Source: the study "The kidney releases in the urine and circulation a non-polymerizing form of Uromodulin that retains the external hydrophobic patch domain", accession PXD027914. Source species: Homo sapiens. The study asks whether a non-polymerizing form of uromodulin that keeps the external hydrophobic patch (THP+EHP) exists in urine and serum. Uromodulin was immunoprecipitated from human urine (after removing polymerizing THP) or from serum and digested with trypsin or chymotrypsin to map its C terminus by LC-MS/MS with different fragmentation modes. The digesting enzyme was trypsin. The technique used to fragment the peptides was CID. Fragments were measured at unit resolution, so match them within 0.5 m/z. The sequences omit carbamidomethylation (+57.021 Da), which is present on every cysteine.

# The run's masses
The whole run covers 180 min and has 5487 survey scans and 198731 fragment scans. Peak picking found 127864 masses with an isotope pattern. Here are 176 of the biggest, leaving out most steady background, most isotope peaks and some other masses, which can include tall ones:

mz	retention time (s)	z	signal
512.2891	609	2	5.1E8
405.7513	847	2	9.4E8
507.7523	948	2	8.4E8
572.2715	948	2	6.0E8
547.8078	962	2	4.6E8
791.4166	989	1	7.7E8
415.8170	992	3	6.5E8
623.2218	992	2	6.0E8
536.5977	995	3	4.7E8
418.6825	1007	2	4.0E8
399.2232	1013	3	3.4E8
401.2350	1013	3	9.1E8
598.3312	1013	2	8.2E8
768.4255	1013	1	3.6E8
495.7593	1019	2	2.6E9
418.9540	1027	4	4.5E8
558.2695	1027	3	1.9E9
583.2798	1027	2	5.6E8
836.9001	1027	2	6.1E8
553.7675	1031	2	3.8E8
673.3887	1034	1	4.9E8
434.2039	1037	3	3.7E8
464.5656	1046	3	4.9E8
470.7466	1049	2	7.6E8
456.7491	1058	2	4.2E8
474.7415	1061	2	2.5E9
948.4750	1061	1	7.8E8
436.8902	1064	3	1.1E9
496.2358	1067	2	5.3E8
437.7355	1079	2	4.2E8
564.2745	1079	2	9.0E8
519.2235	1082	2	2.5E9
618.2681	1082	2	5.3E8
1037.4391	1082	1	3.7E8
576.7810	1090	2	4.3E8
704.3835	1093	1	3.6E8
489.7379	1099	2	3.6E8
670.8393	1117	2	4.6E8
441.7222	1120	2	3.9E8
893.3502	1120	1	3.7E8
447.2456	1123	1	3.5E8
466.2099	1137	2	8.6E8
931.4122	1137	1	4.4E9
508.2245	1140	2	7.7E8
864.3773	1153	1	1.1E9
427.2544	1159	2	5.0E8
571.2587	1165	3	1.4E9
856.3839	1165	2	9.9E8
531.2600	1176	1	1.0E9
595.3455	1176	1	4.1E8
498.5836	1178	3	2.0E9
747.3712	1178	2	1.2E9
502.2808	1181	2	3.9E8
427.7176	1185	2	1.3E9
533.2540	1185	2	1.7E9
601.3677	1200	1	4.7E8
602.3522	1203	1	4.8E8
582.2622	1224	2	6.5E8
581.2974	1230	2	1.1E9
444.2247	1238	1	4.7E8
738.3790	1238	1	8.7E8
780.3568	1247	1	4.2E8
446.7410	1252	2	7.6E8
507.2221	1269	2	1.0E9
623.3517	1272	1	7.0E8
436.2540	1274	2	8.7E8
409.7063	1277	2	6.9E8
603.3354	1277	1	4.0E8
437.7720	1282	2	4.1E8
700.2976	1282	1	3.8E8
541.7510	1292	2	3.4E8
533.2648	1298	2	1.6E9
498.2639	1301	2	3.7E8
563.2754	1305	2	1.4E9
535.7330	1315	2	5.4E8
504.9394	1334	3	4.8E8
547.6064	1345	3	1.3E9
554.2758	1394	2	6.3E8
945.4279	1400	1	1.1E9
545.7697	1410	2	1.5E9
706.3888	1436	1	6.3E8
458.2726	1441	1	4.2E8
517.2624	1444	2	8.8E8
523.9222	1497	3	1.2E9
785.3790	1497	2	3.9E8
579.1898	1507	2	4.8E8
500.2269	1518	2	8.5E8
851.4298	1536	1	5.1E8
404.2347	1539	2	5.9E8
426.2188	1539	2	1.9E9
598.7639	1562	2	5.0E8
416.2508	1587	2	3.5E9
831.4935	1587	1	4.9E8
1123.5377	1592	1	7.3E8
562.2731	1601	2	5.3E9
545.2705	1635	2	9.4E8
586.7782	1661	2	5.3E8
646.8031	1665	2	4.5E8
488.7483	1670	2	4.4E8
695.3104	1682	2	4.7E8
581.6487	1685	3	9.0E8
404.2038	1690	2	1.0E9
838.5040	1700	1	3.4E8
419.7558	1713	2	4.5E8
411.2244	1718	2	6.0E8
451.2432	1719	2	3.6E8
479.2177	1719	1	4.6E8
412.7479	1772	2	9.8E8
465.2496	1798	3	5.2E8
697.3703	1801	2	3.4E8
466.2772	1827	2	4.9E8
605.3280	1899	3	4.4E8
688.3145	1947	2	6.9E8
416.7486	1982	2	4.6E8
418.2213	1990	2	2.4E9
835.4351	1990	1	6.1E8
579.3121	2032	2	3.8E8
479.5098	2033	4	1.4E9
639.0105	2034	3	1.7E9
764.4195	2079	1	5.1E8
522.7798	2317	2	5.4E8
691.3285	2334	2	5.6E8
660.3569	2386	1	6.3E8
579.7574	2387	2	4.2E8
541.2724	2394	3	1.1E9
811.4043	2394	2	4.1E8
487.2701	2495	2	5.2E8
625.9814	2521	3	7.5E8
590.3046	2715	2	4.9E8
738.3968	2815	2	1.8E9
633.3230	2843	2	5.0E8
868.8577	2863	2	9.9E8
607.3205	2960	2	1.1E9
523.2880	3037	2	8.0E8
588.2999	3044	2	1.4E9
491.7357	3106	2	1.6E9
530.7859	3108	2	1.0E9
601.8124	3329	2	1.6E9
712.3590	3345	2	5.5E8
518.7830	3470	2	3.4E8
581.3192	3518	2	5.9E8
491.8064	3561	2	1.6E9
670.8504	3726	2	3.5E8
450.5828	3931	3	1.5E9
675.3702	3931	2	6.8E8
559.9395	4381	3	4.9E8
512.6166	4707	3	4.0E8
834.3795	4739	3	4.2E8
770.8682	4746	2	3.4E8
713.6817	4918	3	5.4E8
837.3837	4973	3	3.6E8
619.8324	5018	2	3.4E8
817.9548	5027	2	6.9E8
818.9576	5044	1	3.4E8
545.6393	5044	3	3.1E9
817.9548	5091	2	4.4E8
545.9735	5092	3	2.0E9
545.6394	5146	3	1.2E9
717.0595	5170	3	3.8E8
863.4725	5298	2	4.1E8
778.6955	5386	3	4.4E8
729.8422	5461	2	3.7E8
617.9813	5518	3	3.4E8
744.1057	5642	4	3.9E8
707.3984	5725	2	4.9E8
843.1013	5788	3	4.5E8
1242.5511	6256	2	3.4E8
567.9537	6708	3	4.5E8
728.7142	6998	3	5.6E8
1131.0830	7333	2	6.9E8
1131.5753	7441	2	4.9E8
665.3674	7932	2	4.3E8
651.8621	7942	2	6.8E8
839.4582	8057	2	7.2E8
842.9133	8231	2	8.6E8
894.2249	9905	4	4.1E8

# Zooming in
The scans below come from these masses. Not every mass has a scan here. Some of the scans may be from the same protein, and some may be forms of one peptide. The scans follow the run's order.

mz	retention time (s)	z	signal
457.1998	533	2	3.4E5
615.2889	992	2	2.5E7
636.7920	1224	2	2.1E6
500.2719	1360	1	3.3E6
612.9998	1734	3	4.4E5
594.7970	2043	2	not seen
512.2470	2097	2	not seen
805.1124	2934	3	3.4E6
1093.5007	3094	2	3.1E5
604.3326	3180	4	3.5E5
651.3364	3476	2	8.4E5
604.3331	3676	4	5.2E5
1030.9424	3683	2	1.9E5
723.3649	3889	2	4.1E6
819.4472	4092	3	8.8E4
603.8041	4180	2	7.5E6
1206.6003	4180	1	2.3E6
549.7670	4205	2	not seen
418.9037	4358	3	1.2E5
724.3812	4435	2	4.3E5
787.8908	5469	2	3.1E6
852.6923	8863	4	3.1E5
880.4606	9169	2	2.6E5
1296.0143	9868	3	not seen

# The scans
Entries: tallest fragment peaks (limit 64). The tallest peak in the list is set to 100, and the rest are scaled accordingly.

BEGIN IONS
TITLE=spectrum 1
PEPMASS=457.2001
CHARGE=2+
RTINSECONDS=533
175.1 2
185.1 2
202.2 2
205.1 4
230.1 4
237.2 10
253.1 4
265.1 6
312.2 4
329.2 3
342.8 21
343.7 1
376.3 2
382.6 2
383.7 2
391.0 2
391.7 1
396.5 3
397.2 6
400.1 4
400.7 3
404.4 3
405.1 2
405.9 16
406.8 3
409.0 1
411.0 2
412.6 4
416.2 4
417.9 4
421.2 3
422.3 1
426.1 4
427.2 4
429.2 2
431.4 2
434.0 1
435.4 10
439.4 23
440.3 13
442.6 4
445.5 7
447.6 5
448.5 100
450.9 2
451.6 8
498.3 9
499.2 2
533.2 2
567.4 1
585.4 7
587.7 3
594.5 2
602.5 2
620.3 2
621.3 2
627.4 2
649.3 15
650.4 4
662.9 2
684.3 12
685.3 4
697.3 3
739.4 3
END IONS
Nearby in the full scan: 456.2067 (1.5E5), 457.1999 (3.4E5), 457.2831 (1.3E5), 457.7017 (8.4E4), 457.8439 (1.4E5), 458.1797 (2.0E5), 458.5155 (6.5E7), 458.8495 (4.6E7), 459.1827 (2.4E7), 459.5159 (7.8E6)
Candidate: NDGEWHR (99%)
Labelled peaks:
448.5 → prec-H2O^2
342.8 → y(5)^2
684.3 → y(5)
498.3 → y(3)
416.2 → b(4)
312.2 → y(2)
230.1 → b(2)
685.3 → y(5) iso1
739.4 → b(6)
627.4 → y(4)
499.2 → y(3) iso1

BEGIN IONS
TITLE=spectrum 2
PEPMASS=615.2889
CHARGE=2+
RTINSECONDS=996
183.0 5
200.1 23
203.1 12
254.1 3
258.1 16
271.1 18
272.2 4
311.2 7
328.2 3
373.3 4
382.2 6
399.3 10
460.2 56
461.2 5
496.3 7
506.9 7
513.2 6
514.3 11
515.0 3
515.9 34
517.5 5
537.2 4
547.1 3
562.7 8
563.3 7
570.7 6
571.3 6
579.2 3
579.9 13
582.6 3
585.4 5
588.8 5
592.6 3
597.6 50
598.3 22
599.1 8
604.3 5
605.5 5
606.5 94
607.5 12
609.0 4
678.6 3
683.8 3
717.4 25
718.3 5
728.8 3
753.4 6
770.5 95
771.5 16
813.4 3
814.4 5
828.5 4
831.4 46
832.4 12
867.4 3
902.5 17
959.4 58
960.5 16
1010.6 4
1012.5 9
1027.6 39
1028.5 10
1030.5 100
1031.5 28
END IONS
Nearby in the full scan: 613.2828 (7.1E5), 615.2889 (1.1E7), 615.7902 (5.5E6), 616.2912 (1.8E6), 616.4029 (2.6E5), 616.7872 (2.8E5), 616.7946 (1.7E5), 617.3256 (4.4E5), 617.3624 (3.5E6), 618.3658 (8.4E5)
Candidate: AQAGANTRPCPS (99%)
Labelled peaks:
1030.5 → y(10)
770.5 → b(8)
606.5 → prec-H2O^2
959.4 → y(9)
460.2 → y(4)
831.4 → y(7)
1027.6 → b(10)
515.9 → y(10)^2
1031.5 → y(10) iso1
717.4 → y(6)
200.1 → b(2)
598.3 → y(5)-H2O
271.1 → b(3)
902.5 → y(8)
771.5 → b(8) iso1
960.5 → y(9) iso1
579.9 → y(11)^2
203.1 → y(2)
832.4 → y(7) iso1
514.3 → b(10)^2
1028.5 → b(10) iso1
399.3 → b(5)
1012.5 → y(10)-H2O
599.1 → y(5)-H2O iso1
496.3 → b(6)-NH3
311.2 → b(4)-NH3
382.2 → b(5)-NH3
753.4 → b(8)-NH3
513.2 → b(6)
183.0 → b(2)-NH3
814.4 → y(7)-NH3
718.3 → y(6) iso1
461.2 → y(4) iso1
1010.6 → b(10)-NH3
813.4 → y(7)-H2O
254.1 → b(3)-NH3
867.4 → b(9)
328.2 → b(4)

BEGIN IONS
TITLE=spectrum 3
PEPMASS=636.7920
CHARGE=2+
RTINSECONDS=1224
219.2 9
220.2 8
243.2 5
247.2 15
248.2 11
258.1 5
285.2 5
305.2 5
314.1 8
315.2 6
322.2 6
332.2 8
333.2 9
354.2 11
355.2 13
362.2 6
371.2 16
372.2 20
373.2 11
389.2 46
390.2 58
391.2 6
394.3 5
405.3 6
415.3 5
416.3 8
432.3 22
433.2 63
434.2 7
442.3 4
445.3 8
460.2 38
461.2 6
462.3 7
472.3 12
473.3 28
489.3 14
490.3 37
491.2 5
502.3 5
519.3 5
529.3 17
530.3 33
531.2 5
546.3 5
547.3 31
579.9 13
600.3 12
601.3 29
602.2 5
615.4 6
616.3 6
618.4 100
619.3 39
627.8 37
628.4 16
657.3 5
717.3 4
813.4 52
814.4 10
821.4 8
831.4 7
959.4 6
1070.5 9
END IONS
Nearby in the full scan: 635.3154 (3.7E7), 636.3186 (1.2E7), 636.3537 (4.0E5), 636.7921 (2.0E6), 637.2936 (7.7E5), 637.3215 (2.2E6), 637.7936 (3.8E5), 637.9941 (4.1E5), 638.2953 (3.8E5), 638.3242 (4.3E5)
Compared with scan 2, the neutral mass is about 43.01 Da heavier. Recurring here: that scan's y(4), y(6), y(7), y(9) and y(11)^2. Moved by the same mass: that scan's b(2) to 243.2, b(3) to 314.1, b(4) to 371.2, b(8) to 813.4, b(10) to 1070.5.
Candidate: [Carbamyl]-AQAGANTRPCPS (90%)
Labelled peaks:
813.4 → b(8)
460.2 → y(4)
627.8 → prec-H2O^2
371.2 → b(4)
579.9 → y(11)^2
354.2 → b(4)-NH3
814.4 → b(8) iso1
1070.5 → b(10)
314.1 → b(3)
416.3 → y(7)^2
831.4 → y(7)
461.2 → y(4) iso1
959.4 → y(9)
657.3 → b(7)
243.2 → b(2)
717.3 → y(6)

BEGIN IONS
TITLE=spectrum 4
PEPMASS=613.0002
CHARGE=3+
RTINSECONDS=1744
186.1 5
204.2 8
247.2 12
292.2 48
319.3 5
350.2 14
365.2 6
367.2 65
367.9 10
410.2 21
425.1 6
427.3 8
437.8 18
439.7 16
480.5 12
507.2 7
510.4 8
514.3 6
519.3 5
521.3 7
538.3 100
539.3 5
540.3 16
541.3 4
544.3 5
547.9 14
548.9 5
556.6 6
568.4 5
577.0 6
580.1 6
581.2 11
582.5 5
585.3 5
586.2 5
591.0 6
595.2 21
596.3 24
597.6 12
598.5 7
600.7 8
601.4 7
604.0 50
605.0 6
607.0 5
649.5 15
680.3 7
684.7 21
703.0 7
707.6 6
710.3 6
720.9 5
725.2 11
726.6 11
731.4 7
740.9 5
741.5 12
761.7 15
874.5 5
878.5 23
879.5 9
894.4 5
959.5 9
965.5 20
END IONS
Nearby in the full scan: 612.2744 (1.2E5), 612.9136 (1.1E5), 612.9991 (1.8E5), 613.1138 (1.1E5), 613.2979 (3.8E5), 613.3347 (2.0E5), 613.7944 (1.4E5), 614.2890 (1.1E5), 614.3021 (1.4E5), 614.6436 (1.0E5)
Candidate: SARPGAPPPQPLDLQHR (99%)
Labelled peaks:
878.5 → y(7)
540.3 → b(6)
439.7 → y(7)^2
649.5 → y(11)^2
480.5 → b(10)^2
367.9 → b(8)^2
959.5 → b(10)
879.5 → y(7) iso1
600.7 → y(10)^2
319.3 → b(7)^2
585.3 → b(12)^2
541.3 → b(6) iso1

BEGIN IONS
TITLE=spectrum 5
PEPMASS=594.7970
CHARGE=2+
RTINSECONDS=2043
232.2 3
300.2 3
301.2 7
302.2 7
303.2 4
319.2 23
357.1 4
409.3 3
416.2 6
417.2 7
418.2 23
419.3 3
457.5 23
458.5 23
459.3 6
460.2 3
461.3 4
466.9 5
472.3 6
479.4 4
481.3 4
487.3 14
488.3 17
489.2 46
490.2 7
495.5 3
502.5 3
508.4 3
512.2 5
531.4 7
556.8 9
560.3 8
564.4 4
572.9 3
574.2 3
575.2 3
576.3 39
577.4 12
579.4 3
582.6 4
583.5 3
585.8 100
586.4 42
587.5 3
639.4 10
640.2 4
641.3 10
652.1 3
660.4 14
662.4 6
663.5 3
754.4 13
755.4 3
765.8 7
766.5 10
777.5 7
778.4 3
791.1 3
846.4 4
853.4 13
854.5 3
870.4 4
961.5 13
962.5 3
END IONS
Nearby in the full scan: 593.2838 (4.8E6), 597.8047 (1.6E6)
Candidate: QVDGEELVSGR (99%)
Labelled peaks:
585.8 → prec-H2O^2
418.2 → y(4)
319.2 → y(3)
660.4 → y(6)
853.4 → b(8)-NH3
961.5 → y(9)
754.4 → b(7)-NH3
641.3 → b(6)-NH3
531.4 → y(5)
302.2 → y(3)-NH3
301.2 → y(3)-H2O
512.2 → b(5)-NH3
846.4 → y(8)
481.3 → y(9)^2
870.4 → b(8)
232.2 → y(2)
755.4 → b(7)-NH3 iso1
962.5 → y(9) iso1
419.3 → y(4) iso1
854.5 → b(8)-NH3 iso1

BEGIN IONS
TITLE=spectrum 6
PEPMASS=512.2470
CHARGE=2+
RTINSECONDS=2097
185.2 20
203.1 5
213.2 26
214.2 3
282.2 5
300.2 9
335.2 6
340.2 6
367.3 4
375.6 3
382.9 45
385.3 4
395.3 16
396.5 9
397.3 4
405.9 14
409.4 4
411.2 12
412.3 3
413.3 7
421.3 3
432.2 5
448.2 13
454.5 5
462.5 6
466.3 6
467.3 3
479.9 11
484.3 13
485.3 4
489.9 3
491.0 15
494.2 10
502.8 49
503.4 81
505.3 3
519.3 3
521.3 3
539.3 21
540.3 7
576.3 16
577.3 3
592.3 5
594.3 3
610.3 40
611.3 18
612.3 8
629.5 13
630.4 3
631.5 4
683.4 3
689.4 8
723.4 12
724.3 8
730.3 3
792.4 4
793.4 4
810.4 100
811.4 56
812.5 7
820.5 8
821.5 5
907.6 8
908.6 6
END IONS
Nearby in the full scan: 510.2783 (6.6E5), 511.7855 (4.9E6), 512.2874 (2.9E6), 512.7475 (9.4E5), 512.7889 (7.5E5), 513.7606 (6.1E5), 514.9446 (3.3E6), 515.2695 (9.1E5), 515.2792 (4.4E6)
Candidate: [Carbamyl]-YQLGSGEAR (40%)
Labelled peaks:
503.4 → prec-H2O^2
576.3 → y(6)
448.2 → b(3)
689.4 → y(7)
335.2 → b(2)
592.3 → b(5)
432.2 → y(4)
519.3 → y(5)
577.3 → y(6) iso1
505.3 → b(4)

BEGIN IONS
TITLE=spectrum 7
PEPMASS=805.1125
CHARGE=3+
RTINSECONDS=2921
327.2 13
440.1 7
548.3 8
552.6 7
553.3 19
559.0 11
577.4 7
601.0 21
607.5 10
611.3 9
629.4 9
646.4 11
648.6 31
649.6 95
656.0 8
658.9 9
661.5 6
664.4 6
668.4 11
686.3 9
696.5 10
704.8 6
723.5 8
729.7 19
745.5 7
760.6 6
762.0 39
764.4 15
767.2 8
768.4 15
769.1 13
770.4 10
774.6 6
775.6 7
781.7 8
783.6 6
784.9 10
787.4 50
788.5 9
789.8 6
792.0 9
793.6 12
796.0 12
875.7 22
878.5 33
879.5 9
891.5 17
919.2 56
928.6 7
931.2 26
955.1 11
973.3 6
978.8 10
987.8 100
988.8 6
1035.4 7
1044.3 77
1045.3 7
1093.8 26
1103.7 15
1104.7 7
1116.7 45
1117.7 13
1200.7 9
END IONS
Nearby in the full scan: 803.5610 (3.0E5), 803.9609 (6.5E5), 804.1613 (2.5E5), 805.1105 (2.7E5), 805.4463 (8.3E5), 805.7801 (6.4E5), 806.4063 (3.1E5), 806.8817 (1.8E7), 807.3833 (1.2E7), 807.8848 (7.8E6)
Relative to scan 4, the neutral mass is about 576.34 Da heavier. Recurring here: that scan's y(7), y(10)^2 and y(11)^2. Shifted by that mass, divided by the ion's charge: scan 4's b(6) to 1116.7 (b(11) here), b(7)^2 to 607.5 (b(12)^2 here), b(8)^2 to 656.0 (b(13)^2 here), b(10)^2 to 768.4 (b(15)^2 here).
Candidate: NLVLHSARPGAPPPQPLDLQHR (99%)
Labelled peaks:
987.8 → y(18)^2 or b(19)^2
649.6 → y(11)^2
1044.3 → y(19)^2
919.2 → y(17)^2
1116.7 → b(11)
762.0 → y(14)^2
878.5 → y(7)
931.2 → b(18)^2
1093.8 → y(20)^2
875.7 → y(16)^2
601.0 → y(10)^2
553.3 → y(4)
729.7 → y(20)^3
891.5 → b(8)
764.4 → y(6)-NH3
1103.7 → y(9)
768.4 → b(15)^2
327.2 → b(3)
1117.7 → b(11) iso1
646.4 → b(6)-H2O
668.4 → y(5)
559.0 → b(11)^2
978.8 → b(19)-H2O^2 or y(18)-H2O^2
607.5 → b(12)^2
658.9 → y(18)^3 or b(19)^3
1200.7 → y(10)
879.5 → y(7) iso1
767.2 → y(21)^3
656.0 → b(13)^2
577.4 → b(5)
1104.7 → y(9) iso1
664.4 → b(6)

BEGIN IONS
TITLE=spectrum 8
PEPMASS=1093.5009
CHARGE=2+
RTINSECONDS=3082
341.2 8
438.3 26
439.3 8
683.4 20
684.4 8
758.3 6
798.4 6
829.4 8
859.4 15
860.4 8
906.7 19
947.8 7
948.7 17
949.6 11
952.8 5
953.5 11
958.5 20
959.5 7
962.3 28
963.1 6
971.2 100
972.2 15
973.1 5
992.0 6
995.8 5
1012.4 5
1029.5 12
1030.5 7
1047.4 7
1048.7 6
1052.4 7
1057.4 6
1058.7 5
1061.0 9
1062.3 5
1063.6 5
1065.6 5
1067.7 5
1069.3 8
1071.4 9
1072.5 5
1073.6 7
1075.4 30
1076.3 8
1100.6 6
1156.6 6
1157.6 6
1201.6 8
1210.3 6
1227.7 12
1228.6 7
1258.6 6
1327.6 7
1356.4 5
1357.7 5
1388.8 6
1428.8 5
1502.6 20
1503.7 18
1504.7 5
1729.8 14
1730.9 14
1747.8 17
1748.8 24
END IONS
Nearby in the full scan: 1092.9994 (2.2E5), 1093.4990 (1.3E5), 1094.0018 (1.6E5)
Candidate: [Carbamyl]-SDEREVAEAATGEDASSPPPK (80%)
Labelled peaks:
971.2 → y(19)^2
438.3 → y(4)
1748.8 → b(17)
683.4 → y(7)
906.7 → y(18)^2
1503.7 → b(14)
1227.7 → y(13)
439.3 → y(4) iso1
341.2 → y(3)
684.4 → y(7) iso1
1228.6 → y(13) iso1
1030.5 → b(9)
1156.6 → y(12)
798.4 → y(8)
1388.8 → b(13)
1012.4 → b(9)-H2O
1504.7 → b(14) iso1

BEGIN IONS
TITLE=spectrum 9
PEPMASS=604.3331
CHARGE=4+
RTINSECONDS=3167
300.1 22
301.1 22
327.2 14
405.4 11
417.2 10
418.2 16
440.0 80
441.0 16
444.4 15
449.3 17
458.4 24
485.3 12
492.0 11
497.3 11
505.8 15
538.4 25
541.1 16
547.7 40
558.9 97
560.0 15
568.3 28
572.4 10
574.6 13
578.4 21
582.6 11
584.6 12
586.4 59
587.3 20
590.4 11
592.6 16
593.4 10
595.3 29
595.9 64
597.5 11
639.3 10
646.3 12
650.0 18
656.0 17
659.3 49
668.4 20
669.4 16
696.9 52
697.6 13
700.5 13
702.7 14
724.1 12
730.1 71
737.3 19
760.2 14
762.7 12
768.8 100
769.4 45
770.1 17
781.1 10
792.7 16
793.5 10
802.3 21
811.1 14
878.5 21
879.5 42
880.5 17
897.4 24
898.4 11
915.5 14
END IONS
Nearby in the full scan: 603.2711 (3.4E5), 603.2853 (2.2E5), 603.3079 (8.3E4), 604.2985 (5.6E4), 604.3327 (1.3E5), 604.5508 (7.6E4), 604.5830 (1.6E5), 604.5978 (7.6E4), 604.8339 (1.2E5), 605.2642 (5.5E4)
Compared with scan 7, this peptide measures about 0.99 Da heavier. Recurring here: that scan's b(3), b(11)^2, b(13)^2, b(15)^2, y(5), y(7), y(11)^2 and y(20)^3.
Candidate: NLVLHSARPGAPPPQ[Deamidated]PLDLQHR (50%); else NLVLHSARPGAPPPQPLDLQ[Deamidated]HR (30%); else N[Deamidated]LVLHSARPGAPPPQPLDLQHR (10%)
Same sequence; the site is what is uncertain.
Labelled peaks, assuming the first:
768.8 → b(15)^2
558.9 → b(11)^2
440.0 → y(3)
730.1 → y(20)^3
696.9 → y(19)^3
659.3 → y(18)^3 or b(19)^3
878.5 → y(7)
668.4 → y(5)
650.0 → y(11)^2
656.0 → b(13)^2
441.0 → y(3) iso1
327.2 → b(3)
762.7 → y(14)^2
646.3 → b(6)-H2O

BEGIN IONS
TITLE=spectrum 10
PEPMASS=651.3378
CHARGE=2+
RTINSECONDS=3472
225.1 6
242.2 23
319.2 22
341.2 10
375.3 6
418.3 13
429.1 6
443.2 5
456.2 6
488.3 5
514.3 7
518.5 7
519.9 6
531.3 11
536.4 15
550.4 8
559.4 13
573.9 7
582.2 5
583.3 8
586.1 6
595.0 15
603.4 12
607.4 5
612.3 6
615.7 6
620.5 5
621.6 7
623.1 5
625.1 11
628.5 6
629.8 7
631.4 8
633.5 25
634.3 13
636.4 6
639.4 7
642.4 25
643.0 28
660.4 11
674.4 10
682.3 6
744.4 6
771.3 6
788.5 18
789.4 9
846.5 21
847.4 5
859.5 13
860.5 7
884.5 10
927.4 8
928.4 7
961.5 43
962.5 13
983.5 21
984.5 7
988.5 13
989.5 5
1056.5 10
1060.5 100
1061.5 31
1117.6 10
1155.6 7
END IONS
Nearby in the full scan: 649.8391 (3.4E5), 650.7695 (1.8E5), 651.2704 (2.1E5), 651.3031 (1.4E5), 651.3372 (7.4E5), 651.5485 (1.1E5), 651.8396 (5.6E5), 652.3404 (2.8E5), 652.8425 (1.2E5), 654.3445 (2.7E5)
Against scan 5, this peptide measures about 113.08 Da heavier. The peaks in common include that scan's y(3), y(4), y(5), y(6), y(8) and y(9). Moved by the same mass: that scan's b(8) to 983.5 (b(9) here).
Candidate: IQVDGEELVSGR (99%)
Labelled peaks:
1060.5 → y(10)
961.5 → y(9)
1061.5 → y(10) iso1
242.2 → b(2)
319.2 → y(3)
983.5 → b(9)
846.5 → y(8)
595.0 → y(11)^2
418.3 → y(4)
962.5 → y(9) iso1
660.4 → y(6)
531.3 → y(5)
884.5 → b(8)
341.2 → b(3)
789.4 → y(7)
514.3 → y(5)-NH3
984.5 → b(9) iso1
771.3 → b(7)
456.2 → b(4)
225.1 → b(2)-NH3
847.4 → y(8) iso1

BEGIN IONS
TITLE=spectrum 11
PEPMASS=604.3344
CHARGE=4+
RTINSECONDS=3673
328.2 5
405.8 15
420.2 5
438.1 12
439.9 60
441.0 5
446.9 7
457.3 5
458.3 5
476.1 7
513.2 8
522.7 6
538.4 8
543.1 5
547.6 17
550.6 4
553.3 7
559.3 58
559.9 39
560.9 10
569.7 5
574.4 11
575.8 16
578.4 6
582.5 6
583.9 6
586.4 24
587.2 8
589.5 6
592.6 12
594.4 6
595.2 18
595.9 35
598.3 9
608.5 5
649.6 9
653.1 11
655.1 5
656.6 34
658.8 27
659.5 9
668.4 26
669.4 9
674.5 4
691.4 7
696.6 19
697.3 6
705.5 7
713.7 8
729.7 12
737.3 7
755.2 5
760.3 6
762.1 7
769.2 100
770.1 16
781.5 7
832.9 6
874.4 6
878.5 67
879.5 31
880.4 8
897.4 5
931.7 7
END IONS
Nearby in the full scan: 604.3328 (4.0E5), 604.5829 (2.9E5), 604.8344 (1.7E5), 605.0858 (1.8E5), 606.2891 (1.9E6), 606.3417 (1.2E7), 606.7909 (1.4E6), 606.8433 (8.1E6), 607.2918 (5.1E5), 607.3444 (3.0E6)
Relative to scan 7, this peptide measures about 0.99 Da heavier. Shared peaks include scan 7's b(11)^2, y(4), y(5), y(7), y(11)^2, y(14)^2 and y(20)^3.
Candidate: N[Deamidated]LVLHSARPGAPPPQPLDLQHR (95%)
Labelled peaks:
769.2 → b(15)^2
878.5 → y(7)
439.9 → y(7)^2
559.3 → b(11)^2
656.6 → b(13)^2
879.5 → y(7) iso1
668.4 → y(5)
405.8 → b(12)^3
729.7 → y(20)^3
438.1 → b(13)^3 or b(8)-H2O^2
649.6 → y(11)^2
669.4 → y(5) iso1
513.2 → b(15)^3
713.7 → y(13)^2
781.5 → y(6)
762.1 → y(14)^2
931.7 → b(18)^2
553.3 → y(4)
578.4 → b(5)
328.2 → b(3)

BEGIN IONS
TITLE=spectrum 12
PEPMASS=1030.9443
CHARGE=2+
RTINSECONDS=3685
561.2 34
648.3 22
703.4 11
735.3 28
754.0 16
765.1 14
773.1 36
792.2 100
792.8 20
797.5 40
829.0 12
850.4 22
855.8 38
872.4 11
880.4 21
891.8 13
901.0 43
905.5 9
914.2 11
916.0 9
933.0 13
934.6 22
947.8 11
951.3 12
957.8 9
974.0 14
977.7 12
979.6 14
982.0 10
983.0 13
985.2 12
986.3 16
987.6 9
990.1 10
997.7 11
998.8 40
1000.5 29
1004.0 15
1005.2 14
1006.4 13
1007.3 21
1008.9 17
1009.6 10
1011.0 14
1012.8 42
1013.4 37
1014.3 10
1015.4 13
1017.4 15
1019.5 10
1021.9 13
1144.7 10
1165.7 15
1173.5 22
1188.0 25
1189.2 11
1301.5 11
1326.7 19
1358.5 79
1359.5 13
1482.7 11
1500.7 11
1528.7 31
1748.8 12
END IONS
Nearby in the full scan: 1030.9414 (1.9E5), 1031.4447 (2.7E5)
Candidate: FLGSQGIGQCYDSSPCER (99%)
Labelled peaks:
1358.5 → y(11)
901.0 → y(16)^2
1013.4 → y(8)
561.2 → y(4)
1528.7 → y(13)
735.3 → y(6)
648.3 → y(5)
1173.5 → y(9)
850.4 → y(7)
1326.7 → b(12)
765.1 → y(13)^2
1021.9 → prec-H2O^2
1359.5 → y(11) iso1
829.0 → y(14)^2
872.4 → y(15)^2
1482.7 → b(14)-H2O
1301.5 → y(10)
703.4 → b(7)
1500.7 → b(14)
1014.3 → y(8) iso1

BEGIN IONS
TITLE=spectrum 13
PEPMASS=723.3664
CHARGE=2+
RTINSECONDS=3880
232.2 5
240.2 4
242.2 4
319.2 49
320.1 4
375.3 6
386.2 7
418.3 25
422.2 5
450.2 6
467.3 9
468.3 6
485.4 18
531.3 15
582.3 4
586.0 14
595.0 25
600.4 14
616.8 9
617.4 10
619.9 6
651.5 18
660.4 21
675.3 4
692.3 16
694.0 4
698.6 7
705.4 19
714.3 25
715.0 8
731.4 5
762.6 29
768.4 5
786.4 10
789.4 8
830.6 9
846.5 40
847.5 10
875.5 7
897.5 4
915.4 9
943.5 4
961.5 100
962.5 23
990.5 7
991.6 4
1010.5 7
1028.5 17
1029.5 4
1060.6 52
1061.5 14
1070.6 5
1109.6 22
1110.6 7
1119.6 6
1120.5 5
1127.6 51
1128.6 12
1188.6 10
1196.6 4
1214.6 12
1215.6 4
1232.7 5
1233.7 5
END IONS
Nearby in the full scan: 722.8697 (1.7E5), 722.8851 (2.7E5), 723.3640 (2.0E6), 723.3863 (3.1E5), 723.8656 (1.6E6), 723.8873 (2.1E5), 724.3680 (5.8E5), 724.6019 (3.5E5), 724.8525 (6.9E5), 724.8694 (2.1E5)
Against scan 10, this peptide measures about 144.06 Da heavier. The peaks in common include scan 10's y(4), y(5), y(6), y(7), y(8), y(9), y(10) and y(11)^2. Moved by the same mass: that scan's b(2) to 386.2 (b(4) here), b(3) to 485.4 (b(5) here), b(4) to 600.4 (b(6) here), b(7) to 915.4 (b(9) here), b(8) to 1028.5 (b(10) here).
Candidate: GSIQVDGEELVSGR (99%)
Labelled peaks:
961.5 → y(9)
1060.6 → y(10)
1127.6 → b(11)
319.2 → y(3)
846.5 → y(8)
595.0 → y(11)^2
418.3 → y(4)
714.3 → prec-H2O^2
962.5 → y(9) iso1
1109.6 → b(11)-H2O
660.4 → y(6)
485.4 → b(5)
651.5 → y(12)^2
1028.5 → b(10)
531.3 → y(5)
600.4 → b(6)
586.0 → y(11)-H2O^2
1061.5 → y(10) iso1
1128.6 → b(11) iso1
1214.6 → b(12)
847.5 → y(8) iso1
1188.6 → y(11)
786.4 → b(8)
467.3 → b(5)-H2O
915.4 → b(9)
789.4 → y(7)
1010.5 → b(10)-H2O
386.2 → b(4)
232.2 → y(2)
768.4 → b(8)-H2O
240.2 → b(3)-H2O
1215.6 → b(12) iso1
1196.6 → b(12)-H2O
943.5 → y(9)-H2O
897.5 → b(9)-H2O
1029.5 → b(10) iso1
582.3 → b(6)-H2O

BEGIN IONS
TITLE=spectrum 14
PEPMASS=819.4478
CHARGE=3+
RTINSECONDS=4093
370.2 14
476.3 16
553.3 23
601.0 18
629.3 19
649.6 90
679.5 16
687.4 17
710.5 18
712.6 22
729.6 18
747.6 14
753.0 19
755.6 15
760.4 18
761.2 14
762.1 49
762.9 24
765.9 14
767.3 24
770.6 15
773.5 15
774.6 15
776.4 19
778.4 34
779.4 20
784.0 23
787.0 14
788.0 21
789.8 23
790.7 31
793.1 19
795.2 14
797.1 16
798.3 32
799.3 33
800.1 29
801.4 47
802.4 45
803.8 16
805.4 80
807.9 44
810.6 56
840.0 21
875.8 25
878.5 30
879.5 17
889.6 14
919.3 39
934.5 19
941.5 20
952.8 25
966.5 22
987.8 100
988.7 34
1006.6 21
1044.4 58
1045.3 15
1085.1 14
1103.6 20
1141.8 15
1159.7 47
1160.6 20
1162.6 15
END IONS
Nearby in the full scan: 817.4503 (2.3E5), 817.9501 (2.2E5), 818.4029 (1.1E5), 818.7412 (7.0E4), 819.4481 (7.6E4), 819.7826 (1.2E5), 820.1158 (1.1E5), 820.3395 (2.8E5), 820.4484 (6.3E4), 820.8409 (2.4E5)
Relative to scan 7, this peptide measures about 43.01 Da heavier. The peaks in common include scan 7's y(10)^2, y(11)^2, y(14)^2, y(16)^2, y(17)^2, y(19)^2, y(20)^3 and y(21)^3. Moved by the same mass, divided by the ion's charge: that scan's b(3) to 370.2, b(8) to 934.5, b(11) to 1159.7, b(18)^2 to 952.8.
Candidate: [Carbamyl]-NLVLHSARPGAPPPQPLDLQHR (75%)
Labelled peaks:
987.8 → y(18)^2
649.6 → y(11)^2
1044.4 → y(19)^2
762.1 → y(14)^2
1159.7 → b(11)
919.3 → y(17)^2
778.4 → b(7)
878.5 → y(7)
875.8 → y(16)^2
952.8 → b(18)^2
767.3 → y(21)^3
553.3 → y(4)
1006.6 → y(8)
840.0 → y(15)^2
1103.6 → y(9)
1160.6 → b(11) iso1
779.4 → b(7) iso1
934.5 → b(8)
601.0 → y(10)^2
760.4 → b(7)-H2O
729.6 → y(20)^3
879.5 → y(7) iso1
370.2 → b(3)

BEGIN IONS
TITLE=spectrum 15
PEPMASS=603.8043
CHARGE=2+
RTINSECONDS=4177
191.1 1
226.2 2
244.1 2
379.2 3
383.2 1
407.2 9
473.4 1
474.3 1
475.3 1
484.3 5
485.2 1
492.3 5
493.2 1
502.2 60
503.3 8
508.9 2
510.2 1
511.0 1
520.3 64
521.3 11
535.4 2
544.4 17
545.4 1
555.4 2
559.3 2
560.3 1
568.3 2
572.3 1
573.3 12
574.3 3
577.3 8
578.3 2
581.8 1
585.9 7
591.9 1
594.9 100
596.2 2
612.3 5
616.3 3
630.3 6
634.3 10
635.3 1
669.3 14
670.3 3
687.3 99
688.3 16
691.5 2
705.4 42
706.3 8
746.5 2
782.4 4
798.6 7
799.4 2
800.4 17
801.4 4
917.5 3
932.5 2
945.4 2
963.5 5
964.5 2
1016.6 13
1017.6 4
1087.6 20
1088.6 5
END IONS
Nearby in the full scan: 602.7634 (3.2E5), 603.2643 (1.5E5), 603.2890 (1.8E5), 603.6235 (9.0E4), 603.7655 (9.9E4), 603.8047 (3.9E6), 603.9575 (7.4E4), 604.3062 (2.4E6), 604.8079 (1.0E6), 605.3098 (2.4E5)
Candidate: GSVYIGGAPDVAT (99%)
Labelled peaks:
594.9 → prec-H2O^2
687.3 → y(8)
520.3 → b(5)
502.2 → y(5)
705.4 → b(8)
1087.6 → b(12)
800.4 → y(9)
688.3 → y(8) iso1
669.3 → y(8)-H2O
1016.6 → b(11)
573.3 → y(6)
521.3 → b(5) iso1
634.3 → b(7)
407.2 → b(4)
503.3 → y(5) iso1
706.3 → b(8) iso1
577.3 → b(6)
630.3 → y(7)
484.3 → y(5)-H2O
492.3 → a(5)
963.5 → y(10)
1088.6 → b(12) iso1
612.3 → y(7)-H2O
782.4 → y(9)-H2O
801.4 → y(9) iso1
1017.6 → b(11) iso1
917.5 → b(10)
616.3 → b(7)-H2O
379.2 → a(4)
670.3 → y(8)-H2O iso1
574.3 → y(6) iso1
226.2 → b(3)-H2O
244.1 → b(3)
559.3 → b(6)-H2O
578.3 → b(6) iso1
964.5 → y(10) iso1
191.1 → y(2)
635.3 → b(7) iso1
485.2 → y(5)-H2O iso1

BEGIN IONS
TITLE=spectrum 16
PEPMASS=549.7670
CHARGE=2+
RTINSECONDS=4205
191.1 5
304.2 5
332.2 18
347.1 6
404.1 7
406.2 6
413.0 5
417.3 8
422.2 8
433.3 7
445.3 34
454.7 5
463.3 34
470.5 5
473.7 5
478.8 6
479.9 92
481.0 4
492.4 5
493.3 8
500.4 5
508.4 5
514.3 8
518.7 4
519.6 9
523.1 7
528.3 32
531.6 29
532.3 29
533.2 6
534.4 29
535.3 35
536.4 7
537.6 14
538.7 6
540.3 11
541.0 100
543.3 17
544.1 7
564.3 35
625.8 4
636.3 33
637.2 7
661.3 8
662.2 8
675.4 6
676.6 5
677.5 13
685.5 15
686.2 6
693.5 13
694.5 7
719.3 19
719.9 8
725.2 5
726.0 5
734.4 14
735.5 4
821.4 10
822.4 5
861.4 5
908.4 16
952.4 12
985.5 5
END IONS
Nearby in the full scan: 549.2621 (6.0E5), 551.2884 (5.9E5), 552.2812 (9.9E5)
Candidate: [Carbamyl]-FSSGITGCVK (90%)
Labelled peaks:
541.0 → prec-H2O^2
564.3 → y(5)
535.3 → b(5)
463.3 → y(4)
445.3 → y(4)-H2O
636.3 → b(6)
908.4 → y(9)
734.4 → y(7)
677.5 → y(6)
952.4 → b(9)
821.4 → y(8)
422.2 → b(4)
536.4 → b(5) iso1
404.1 → b(4)-H2O
637.2 → b(6) iso1
675.4 → b(7)-H2O
406.2 → y(3)
347.1 → b(3)-H2O
191.1 → b(1)
822.4 → y(8) iso1
735.5 → y(7) iso1

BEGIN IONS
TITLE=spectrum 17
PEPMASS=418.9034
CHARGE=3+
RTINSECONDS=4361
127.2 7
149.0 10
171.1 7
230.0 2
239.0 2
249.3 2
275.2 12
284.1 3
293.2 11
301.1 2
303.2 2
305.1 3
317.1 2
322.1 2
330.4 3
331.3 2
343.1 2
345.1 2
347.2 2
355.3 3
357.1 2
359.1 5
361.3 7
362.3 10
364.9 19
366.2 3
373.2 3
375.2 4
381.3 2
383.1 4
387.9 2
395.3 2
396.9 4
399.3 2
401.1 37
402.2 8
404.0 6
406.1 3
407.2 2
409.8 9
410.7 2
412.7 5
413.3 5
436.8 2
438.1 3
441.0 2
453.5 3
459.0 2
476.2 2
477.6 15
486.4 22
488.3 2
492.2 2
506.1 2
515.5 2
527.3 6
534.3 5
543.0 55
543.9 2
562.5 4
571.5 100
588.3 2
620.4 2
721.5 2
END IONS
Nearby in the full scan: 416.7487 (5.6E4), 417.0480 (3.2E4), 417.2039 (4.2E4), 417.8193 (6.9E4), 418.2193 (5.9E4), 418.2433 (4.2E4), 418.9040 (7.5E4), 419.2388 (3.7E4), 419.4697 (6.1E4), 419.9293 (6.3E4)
Candidate: LGLQDGHLVFR (99%)
Labelled peaks:
571.5 → y(10)^2
543.0 → y(9)^2
486.4 → y(8)^2
364.9 → y(6)^2
477.6 → y(8)-H2O^2 or y(8)-NH3^2
362.3 → y(9)^3
171.1 → b(2)
527.3 → b(5)
534.3 → y(4)
721.5 → b(7)

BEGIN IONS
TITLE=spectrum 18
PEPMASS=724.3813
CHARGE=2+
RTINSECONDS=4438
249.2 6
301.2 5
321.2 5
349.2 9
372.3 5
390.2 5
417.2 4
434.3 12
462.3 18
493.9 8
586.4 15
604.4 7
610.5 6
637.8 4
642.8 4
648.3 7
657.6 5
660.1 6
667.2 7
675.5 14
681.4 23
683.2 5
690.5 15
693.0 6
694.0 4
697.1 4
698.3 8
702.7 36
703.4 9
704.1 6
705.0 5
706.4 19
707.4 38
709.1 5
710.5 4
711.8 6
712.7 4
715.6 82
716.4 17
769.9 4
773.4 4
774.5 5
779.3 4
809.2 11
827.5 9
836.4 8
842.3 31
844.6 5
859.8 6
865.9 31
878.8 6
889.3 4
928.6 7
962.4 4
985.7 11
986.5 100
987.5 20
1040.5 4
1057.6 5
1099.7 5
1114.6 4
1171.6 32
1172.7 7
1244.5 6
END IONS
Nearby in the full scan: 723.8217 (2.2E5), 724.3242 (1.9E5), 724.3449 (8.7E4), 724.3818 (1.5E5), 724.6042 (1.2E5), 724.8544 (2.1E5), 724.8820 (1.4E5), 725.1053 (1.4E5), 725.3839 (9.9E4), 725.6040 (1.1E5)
Candidate: YIGGAPDVATLTGGR (99%)
Labelled peaks:
986.5 → y(10)
715.6 → prec-H2O^2
1171.6 → y(13)
987.5 → y(10) iso1
462.3 → b(5)
586.4 → y(6)-H2O or y(13)^2
675.5 → y(7)
434.3 → a(5)
493.9 → y(10)^2
604.4 → y(6)
1172.7 → y(13) iso1
249.2 → a(2)
774.5 → y(8)
372.3 → y(4)-H2O
844.6 → b(9)
390.2 → y(4)
1057.6 → y(11)
773.4 → b(8)
1114.6 → y(12)

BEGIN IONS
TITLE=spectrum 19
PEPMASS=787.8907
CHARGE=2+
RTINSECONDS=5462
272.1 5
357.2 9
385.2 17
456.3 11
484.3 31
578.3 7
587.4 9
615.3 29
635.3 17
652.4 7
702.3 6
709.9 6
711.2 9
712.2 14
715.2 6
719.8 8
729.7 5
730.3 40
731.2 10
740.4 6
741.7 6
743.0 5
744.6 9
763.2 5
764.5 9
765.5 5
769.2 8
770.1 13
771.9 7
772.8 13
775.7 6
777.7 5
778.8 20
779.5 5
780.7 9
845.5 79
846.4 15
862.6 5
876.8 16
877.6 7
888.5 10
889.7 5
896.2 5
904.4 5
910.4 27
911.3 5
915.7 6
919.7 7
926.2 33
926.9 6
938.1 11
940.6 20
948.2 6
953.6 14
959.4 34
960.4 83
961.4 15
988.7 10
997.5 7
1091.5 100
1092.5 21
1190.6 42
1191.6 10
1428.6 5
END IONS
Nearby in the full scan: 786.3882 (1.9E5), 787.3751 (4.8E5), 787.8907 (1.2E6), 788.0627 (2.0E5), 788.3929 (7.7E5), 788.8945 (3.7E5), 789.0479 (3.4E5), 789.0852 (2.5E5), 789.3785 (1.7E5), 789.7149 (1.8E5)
Candidate: GVDIVMDPLGGSDTAK (99%)
Labelled peaks:
1091.5 → y(11)
960.4 → y(10)
845.5 → y(9)
1190.6 → y(12)
730.3 → b(7)
484.3 → b(5)
615.3 → b(6)
1092.5 → y(11) iso1
940.6 → b(9)
778.8 → prec-H2O^2
635.3 → y(7)
385.2 → b(4)
961.4 → y(10) iso1
846.4 → y(9) iso1
712.2 → b(7)-H2O
456.3 → a(5)
1191.6 → y(12) iso1
731.2 → b(7) iso1
357.2 → a(4)
587.4 → a(6)
652.4 → y(13)^2
578.3 → y(6)
997.5 → b(10)
709.9 → y(14)^2
702.3 → a(7)
1428.6 → b(15)
272.1 → b(3)

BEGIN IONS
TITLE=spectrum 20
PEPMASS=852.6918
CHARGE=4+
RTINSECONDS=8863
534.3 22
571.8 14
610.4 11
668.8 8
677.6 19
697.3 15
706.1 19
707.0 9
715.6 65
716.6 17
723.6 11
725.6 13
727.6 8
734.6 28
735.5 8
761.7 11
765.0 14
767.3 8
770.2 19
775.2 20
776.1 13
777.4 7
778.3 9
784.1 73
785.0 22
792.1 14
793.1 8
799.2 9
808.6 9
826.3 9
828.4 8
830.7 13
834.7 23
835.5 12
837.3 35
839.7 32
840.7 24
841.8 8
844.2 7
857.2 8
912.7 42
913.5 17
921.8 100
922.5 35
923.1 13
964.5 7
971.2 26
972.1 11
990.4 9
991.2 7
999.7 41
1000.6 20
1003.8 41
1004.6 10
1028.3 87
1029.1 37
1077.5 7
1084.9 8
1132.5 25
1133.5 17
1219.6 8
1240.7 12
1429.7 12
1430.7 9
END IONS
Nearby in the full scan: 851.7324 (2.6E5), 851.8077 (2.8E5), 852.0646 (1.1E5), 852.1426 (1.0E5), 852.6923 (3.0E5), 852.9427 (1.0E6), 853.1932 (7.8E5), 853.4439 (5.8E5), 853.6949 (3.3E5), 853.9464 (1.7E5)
Candidate: SQGLNLHTLLYLGGVEPSVPLSPATN[Deamidated]MSAHFR (75%)
Labelled peaks:
921.8 → y(17)^2
1028.3 → y(20)^2
784.1 → b(15)^2
715.6 → y(13)^2
999.7 → y(19)^2
839.7 → b(16)-H2O^2
734.6 → b(14)^2
971.2 → y(18)^2
1132.5 → y(10)
677.6 → b(12)^2
706.1 → b(13)^2
1133.5 → y(10) iso1
571.8 → y(16)^3
765.0 → y(14)^2
1429.7 → y(13)
1240.7 → b(11)
610.4 → y(11)^2
723.6 → y(21)^3
808.6 → y(15)^2
1430.7 → y(13) iso1
857.2 → y(16)^2
1084.9 → y(21)^2
1219.6 → y(11)
1077.5 → b(10)

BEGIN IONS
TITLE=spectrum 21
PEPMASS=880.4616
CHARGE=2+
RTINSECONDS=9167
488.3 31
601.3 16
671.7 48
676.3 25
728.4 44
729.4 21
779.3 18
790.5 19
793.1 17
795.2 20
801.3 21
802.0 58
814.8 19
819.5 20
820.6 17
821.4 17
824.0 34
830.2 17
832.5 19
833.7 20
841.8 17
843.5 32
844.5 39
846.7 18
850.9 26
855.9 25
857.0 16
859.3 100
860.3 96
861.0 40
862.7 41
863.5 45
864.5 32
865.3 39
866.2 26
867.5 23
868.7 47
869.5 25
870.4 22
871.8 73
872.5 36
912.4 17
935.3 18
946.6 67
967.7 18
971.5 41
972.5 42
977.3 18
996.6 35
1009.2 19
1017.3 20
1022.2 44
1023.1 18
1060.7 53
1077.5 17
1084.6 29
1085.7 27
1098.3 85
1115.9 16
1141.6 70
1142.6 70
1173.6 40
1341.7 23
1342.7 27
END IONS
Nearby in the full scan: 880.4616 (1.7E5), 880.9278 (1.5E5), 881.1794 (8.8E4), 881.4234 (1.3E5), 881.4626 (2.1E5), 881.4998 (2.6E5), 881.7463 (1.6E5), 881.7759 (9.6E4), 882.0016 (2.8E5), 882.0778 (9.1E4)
Candidate: [Carbamyl]-DFISLGLQDGHLVFR (75%)
Labelled peaks:
871.8 → prec-H2O^2
1141.6 → y(10)
728.4 → y(6)
971.5 → y(8)
843.5 → y(7)
488.3 → b(4)-H2O
1084.6 → y(9)
676.3 → b(6)
1341.7 → y(12)
729.4 → y(6) iso1
601.3 → b(5)-H2O

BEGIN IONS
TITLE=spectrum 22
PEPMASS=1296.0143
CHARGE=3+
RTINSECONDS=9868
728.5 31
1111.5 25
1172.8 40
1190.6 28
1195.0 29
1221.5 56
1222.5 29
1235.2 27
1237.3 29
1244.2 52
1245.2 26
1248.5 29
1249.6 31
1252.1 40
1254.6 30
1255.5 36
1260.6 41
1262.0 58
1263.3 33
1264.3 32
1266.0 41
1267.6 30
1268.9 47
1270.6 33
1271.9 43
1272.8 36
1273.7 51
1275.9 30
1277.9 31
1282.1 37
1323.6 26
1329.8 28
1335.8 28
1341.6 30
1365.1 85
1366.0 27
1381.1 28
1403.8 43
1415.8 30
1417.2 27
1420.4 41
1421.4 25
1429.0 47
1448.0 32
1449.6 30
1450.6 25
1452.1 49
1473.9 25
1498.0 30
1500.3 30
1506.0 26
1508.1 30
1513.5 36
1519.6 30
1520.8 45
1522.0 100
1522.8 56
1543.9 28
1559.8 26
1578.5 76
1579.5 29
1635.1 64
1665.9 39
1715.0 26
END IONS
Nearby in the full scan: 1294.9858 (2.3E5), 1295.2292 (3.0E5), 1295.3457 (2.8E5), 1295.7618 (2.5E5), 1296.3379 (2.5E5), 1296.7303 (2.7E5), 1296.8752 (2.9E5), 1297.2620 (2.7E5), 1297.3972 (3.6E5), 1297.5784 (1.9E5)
Candidate: TSTASGLLLWQGVEVGEAGQGKDFISLGLQDGHLVFR (90%)
Labelled peaks:
1522.0 → y(28)^2
1365.1 → y(26)^2
1578.5 → y(29)^2
1635.1 → y(30)^2
1522.8 → b(30)^2
1429.0 → y(27)^2
1172.8 → y(22)^2
728.5 → y(6)
1341.6 → y(12)
1254.6 → y(11)
1323.6 → y(12)-H2O

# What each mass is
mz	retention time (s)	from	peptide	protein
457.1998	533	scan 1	NDGEWHR	HSPG2
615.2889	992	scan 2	AQAGANTRPCPS	HSPG2
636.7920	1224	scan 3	[Carbamyl]-AQAGANTRPCPS	HSPG2
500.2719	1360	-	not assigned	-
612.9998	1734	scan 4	SARPGAPPPQPLDLQHR	HSPG2
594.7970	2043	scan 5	QVDGEELVSGR	HSPG2
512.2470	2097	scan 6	[Carbamyl]-YQLGSGEAR (only a guess)	HSPG2, if the peptide is right
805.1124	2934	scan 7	NLVLHSARPGAPPPQPLDLQHR	HSPG2
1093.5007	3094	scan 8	[Carbamyl]-SDEREVAEAATGEDASSPPPK (uncertain)	VAT1, if the peptide is right
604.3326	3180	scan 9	NLVLHSARPGAPPPQ[Deamidated]PLDLQHR (site uncertain)	HSPG2
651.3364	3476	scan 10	IQVDGEELVSGR	HSPG2
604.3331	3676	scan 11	N[Deamidated]LVLHSARPGAPPPQPLDLQHR	HSPG2
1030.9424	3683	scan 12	FLGSQGIGQCYDSSPCER	HSPG2
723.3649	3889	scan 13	GSIQVDGEELVSGR	HSPG2
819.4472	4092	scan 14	[Carbamyl]-NLVLHSARPGAPPPQPLDLQHR (uncertain)	HSPG2, if the peptide is right
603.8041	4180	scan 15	GSVYIGGAPDVAT	HSPG2
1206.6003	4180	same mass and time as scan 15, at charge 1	GSVYIGGAPDVAT	HSPG2
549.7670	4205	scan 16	[Carbamyl]-FSSGITGCVK	HSPG2
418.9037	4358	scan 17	LGLQDGHLVFR	HSPG2
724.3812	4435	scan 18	YIGGAPDVATLTGGR	HSPG2
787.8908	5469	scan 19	GVDIVMDPLGGSDTAK	VAT1
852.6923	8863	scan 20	SQGLNLHTLLYLGGVEPSVPLSPATN[Deamidated]MSAHFR (uncertain)	HSPG2, if the peptide is right
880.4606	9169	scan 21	[Carbamyl]-DFISLGLQDGHLVFR (uncertain)	HSPG2, if the peptide is right
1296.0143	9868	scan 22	TSTASGLLLWQGVEVGEAGQGKDFISLGLQDGHLVFR	HSPG2

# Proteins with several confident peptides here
- Scans 1, 2, 3, 4, 5, 7, 9, 10, 11, 12, 13, 15, 16, 17, 18 and 22: 13 peptides of Basement membrane-specific heparan sulfate proteoglycan core protein (HSPG2, P98160). These scans cover residues 4093-4110, 4236-4272, 4289-4295, 4305-4318 and 4330-4391 of its 4391 residues. Scans 6, 14, 20 and 21 may belong here too.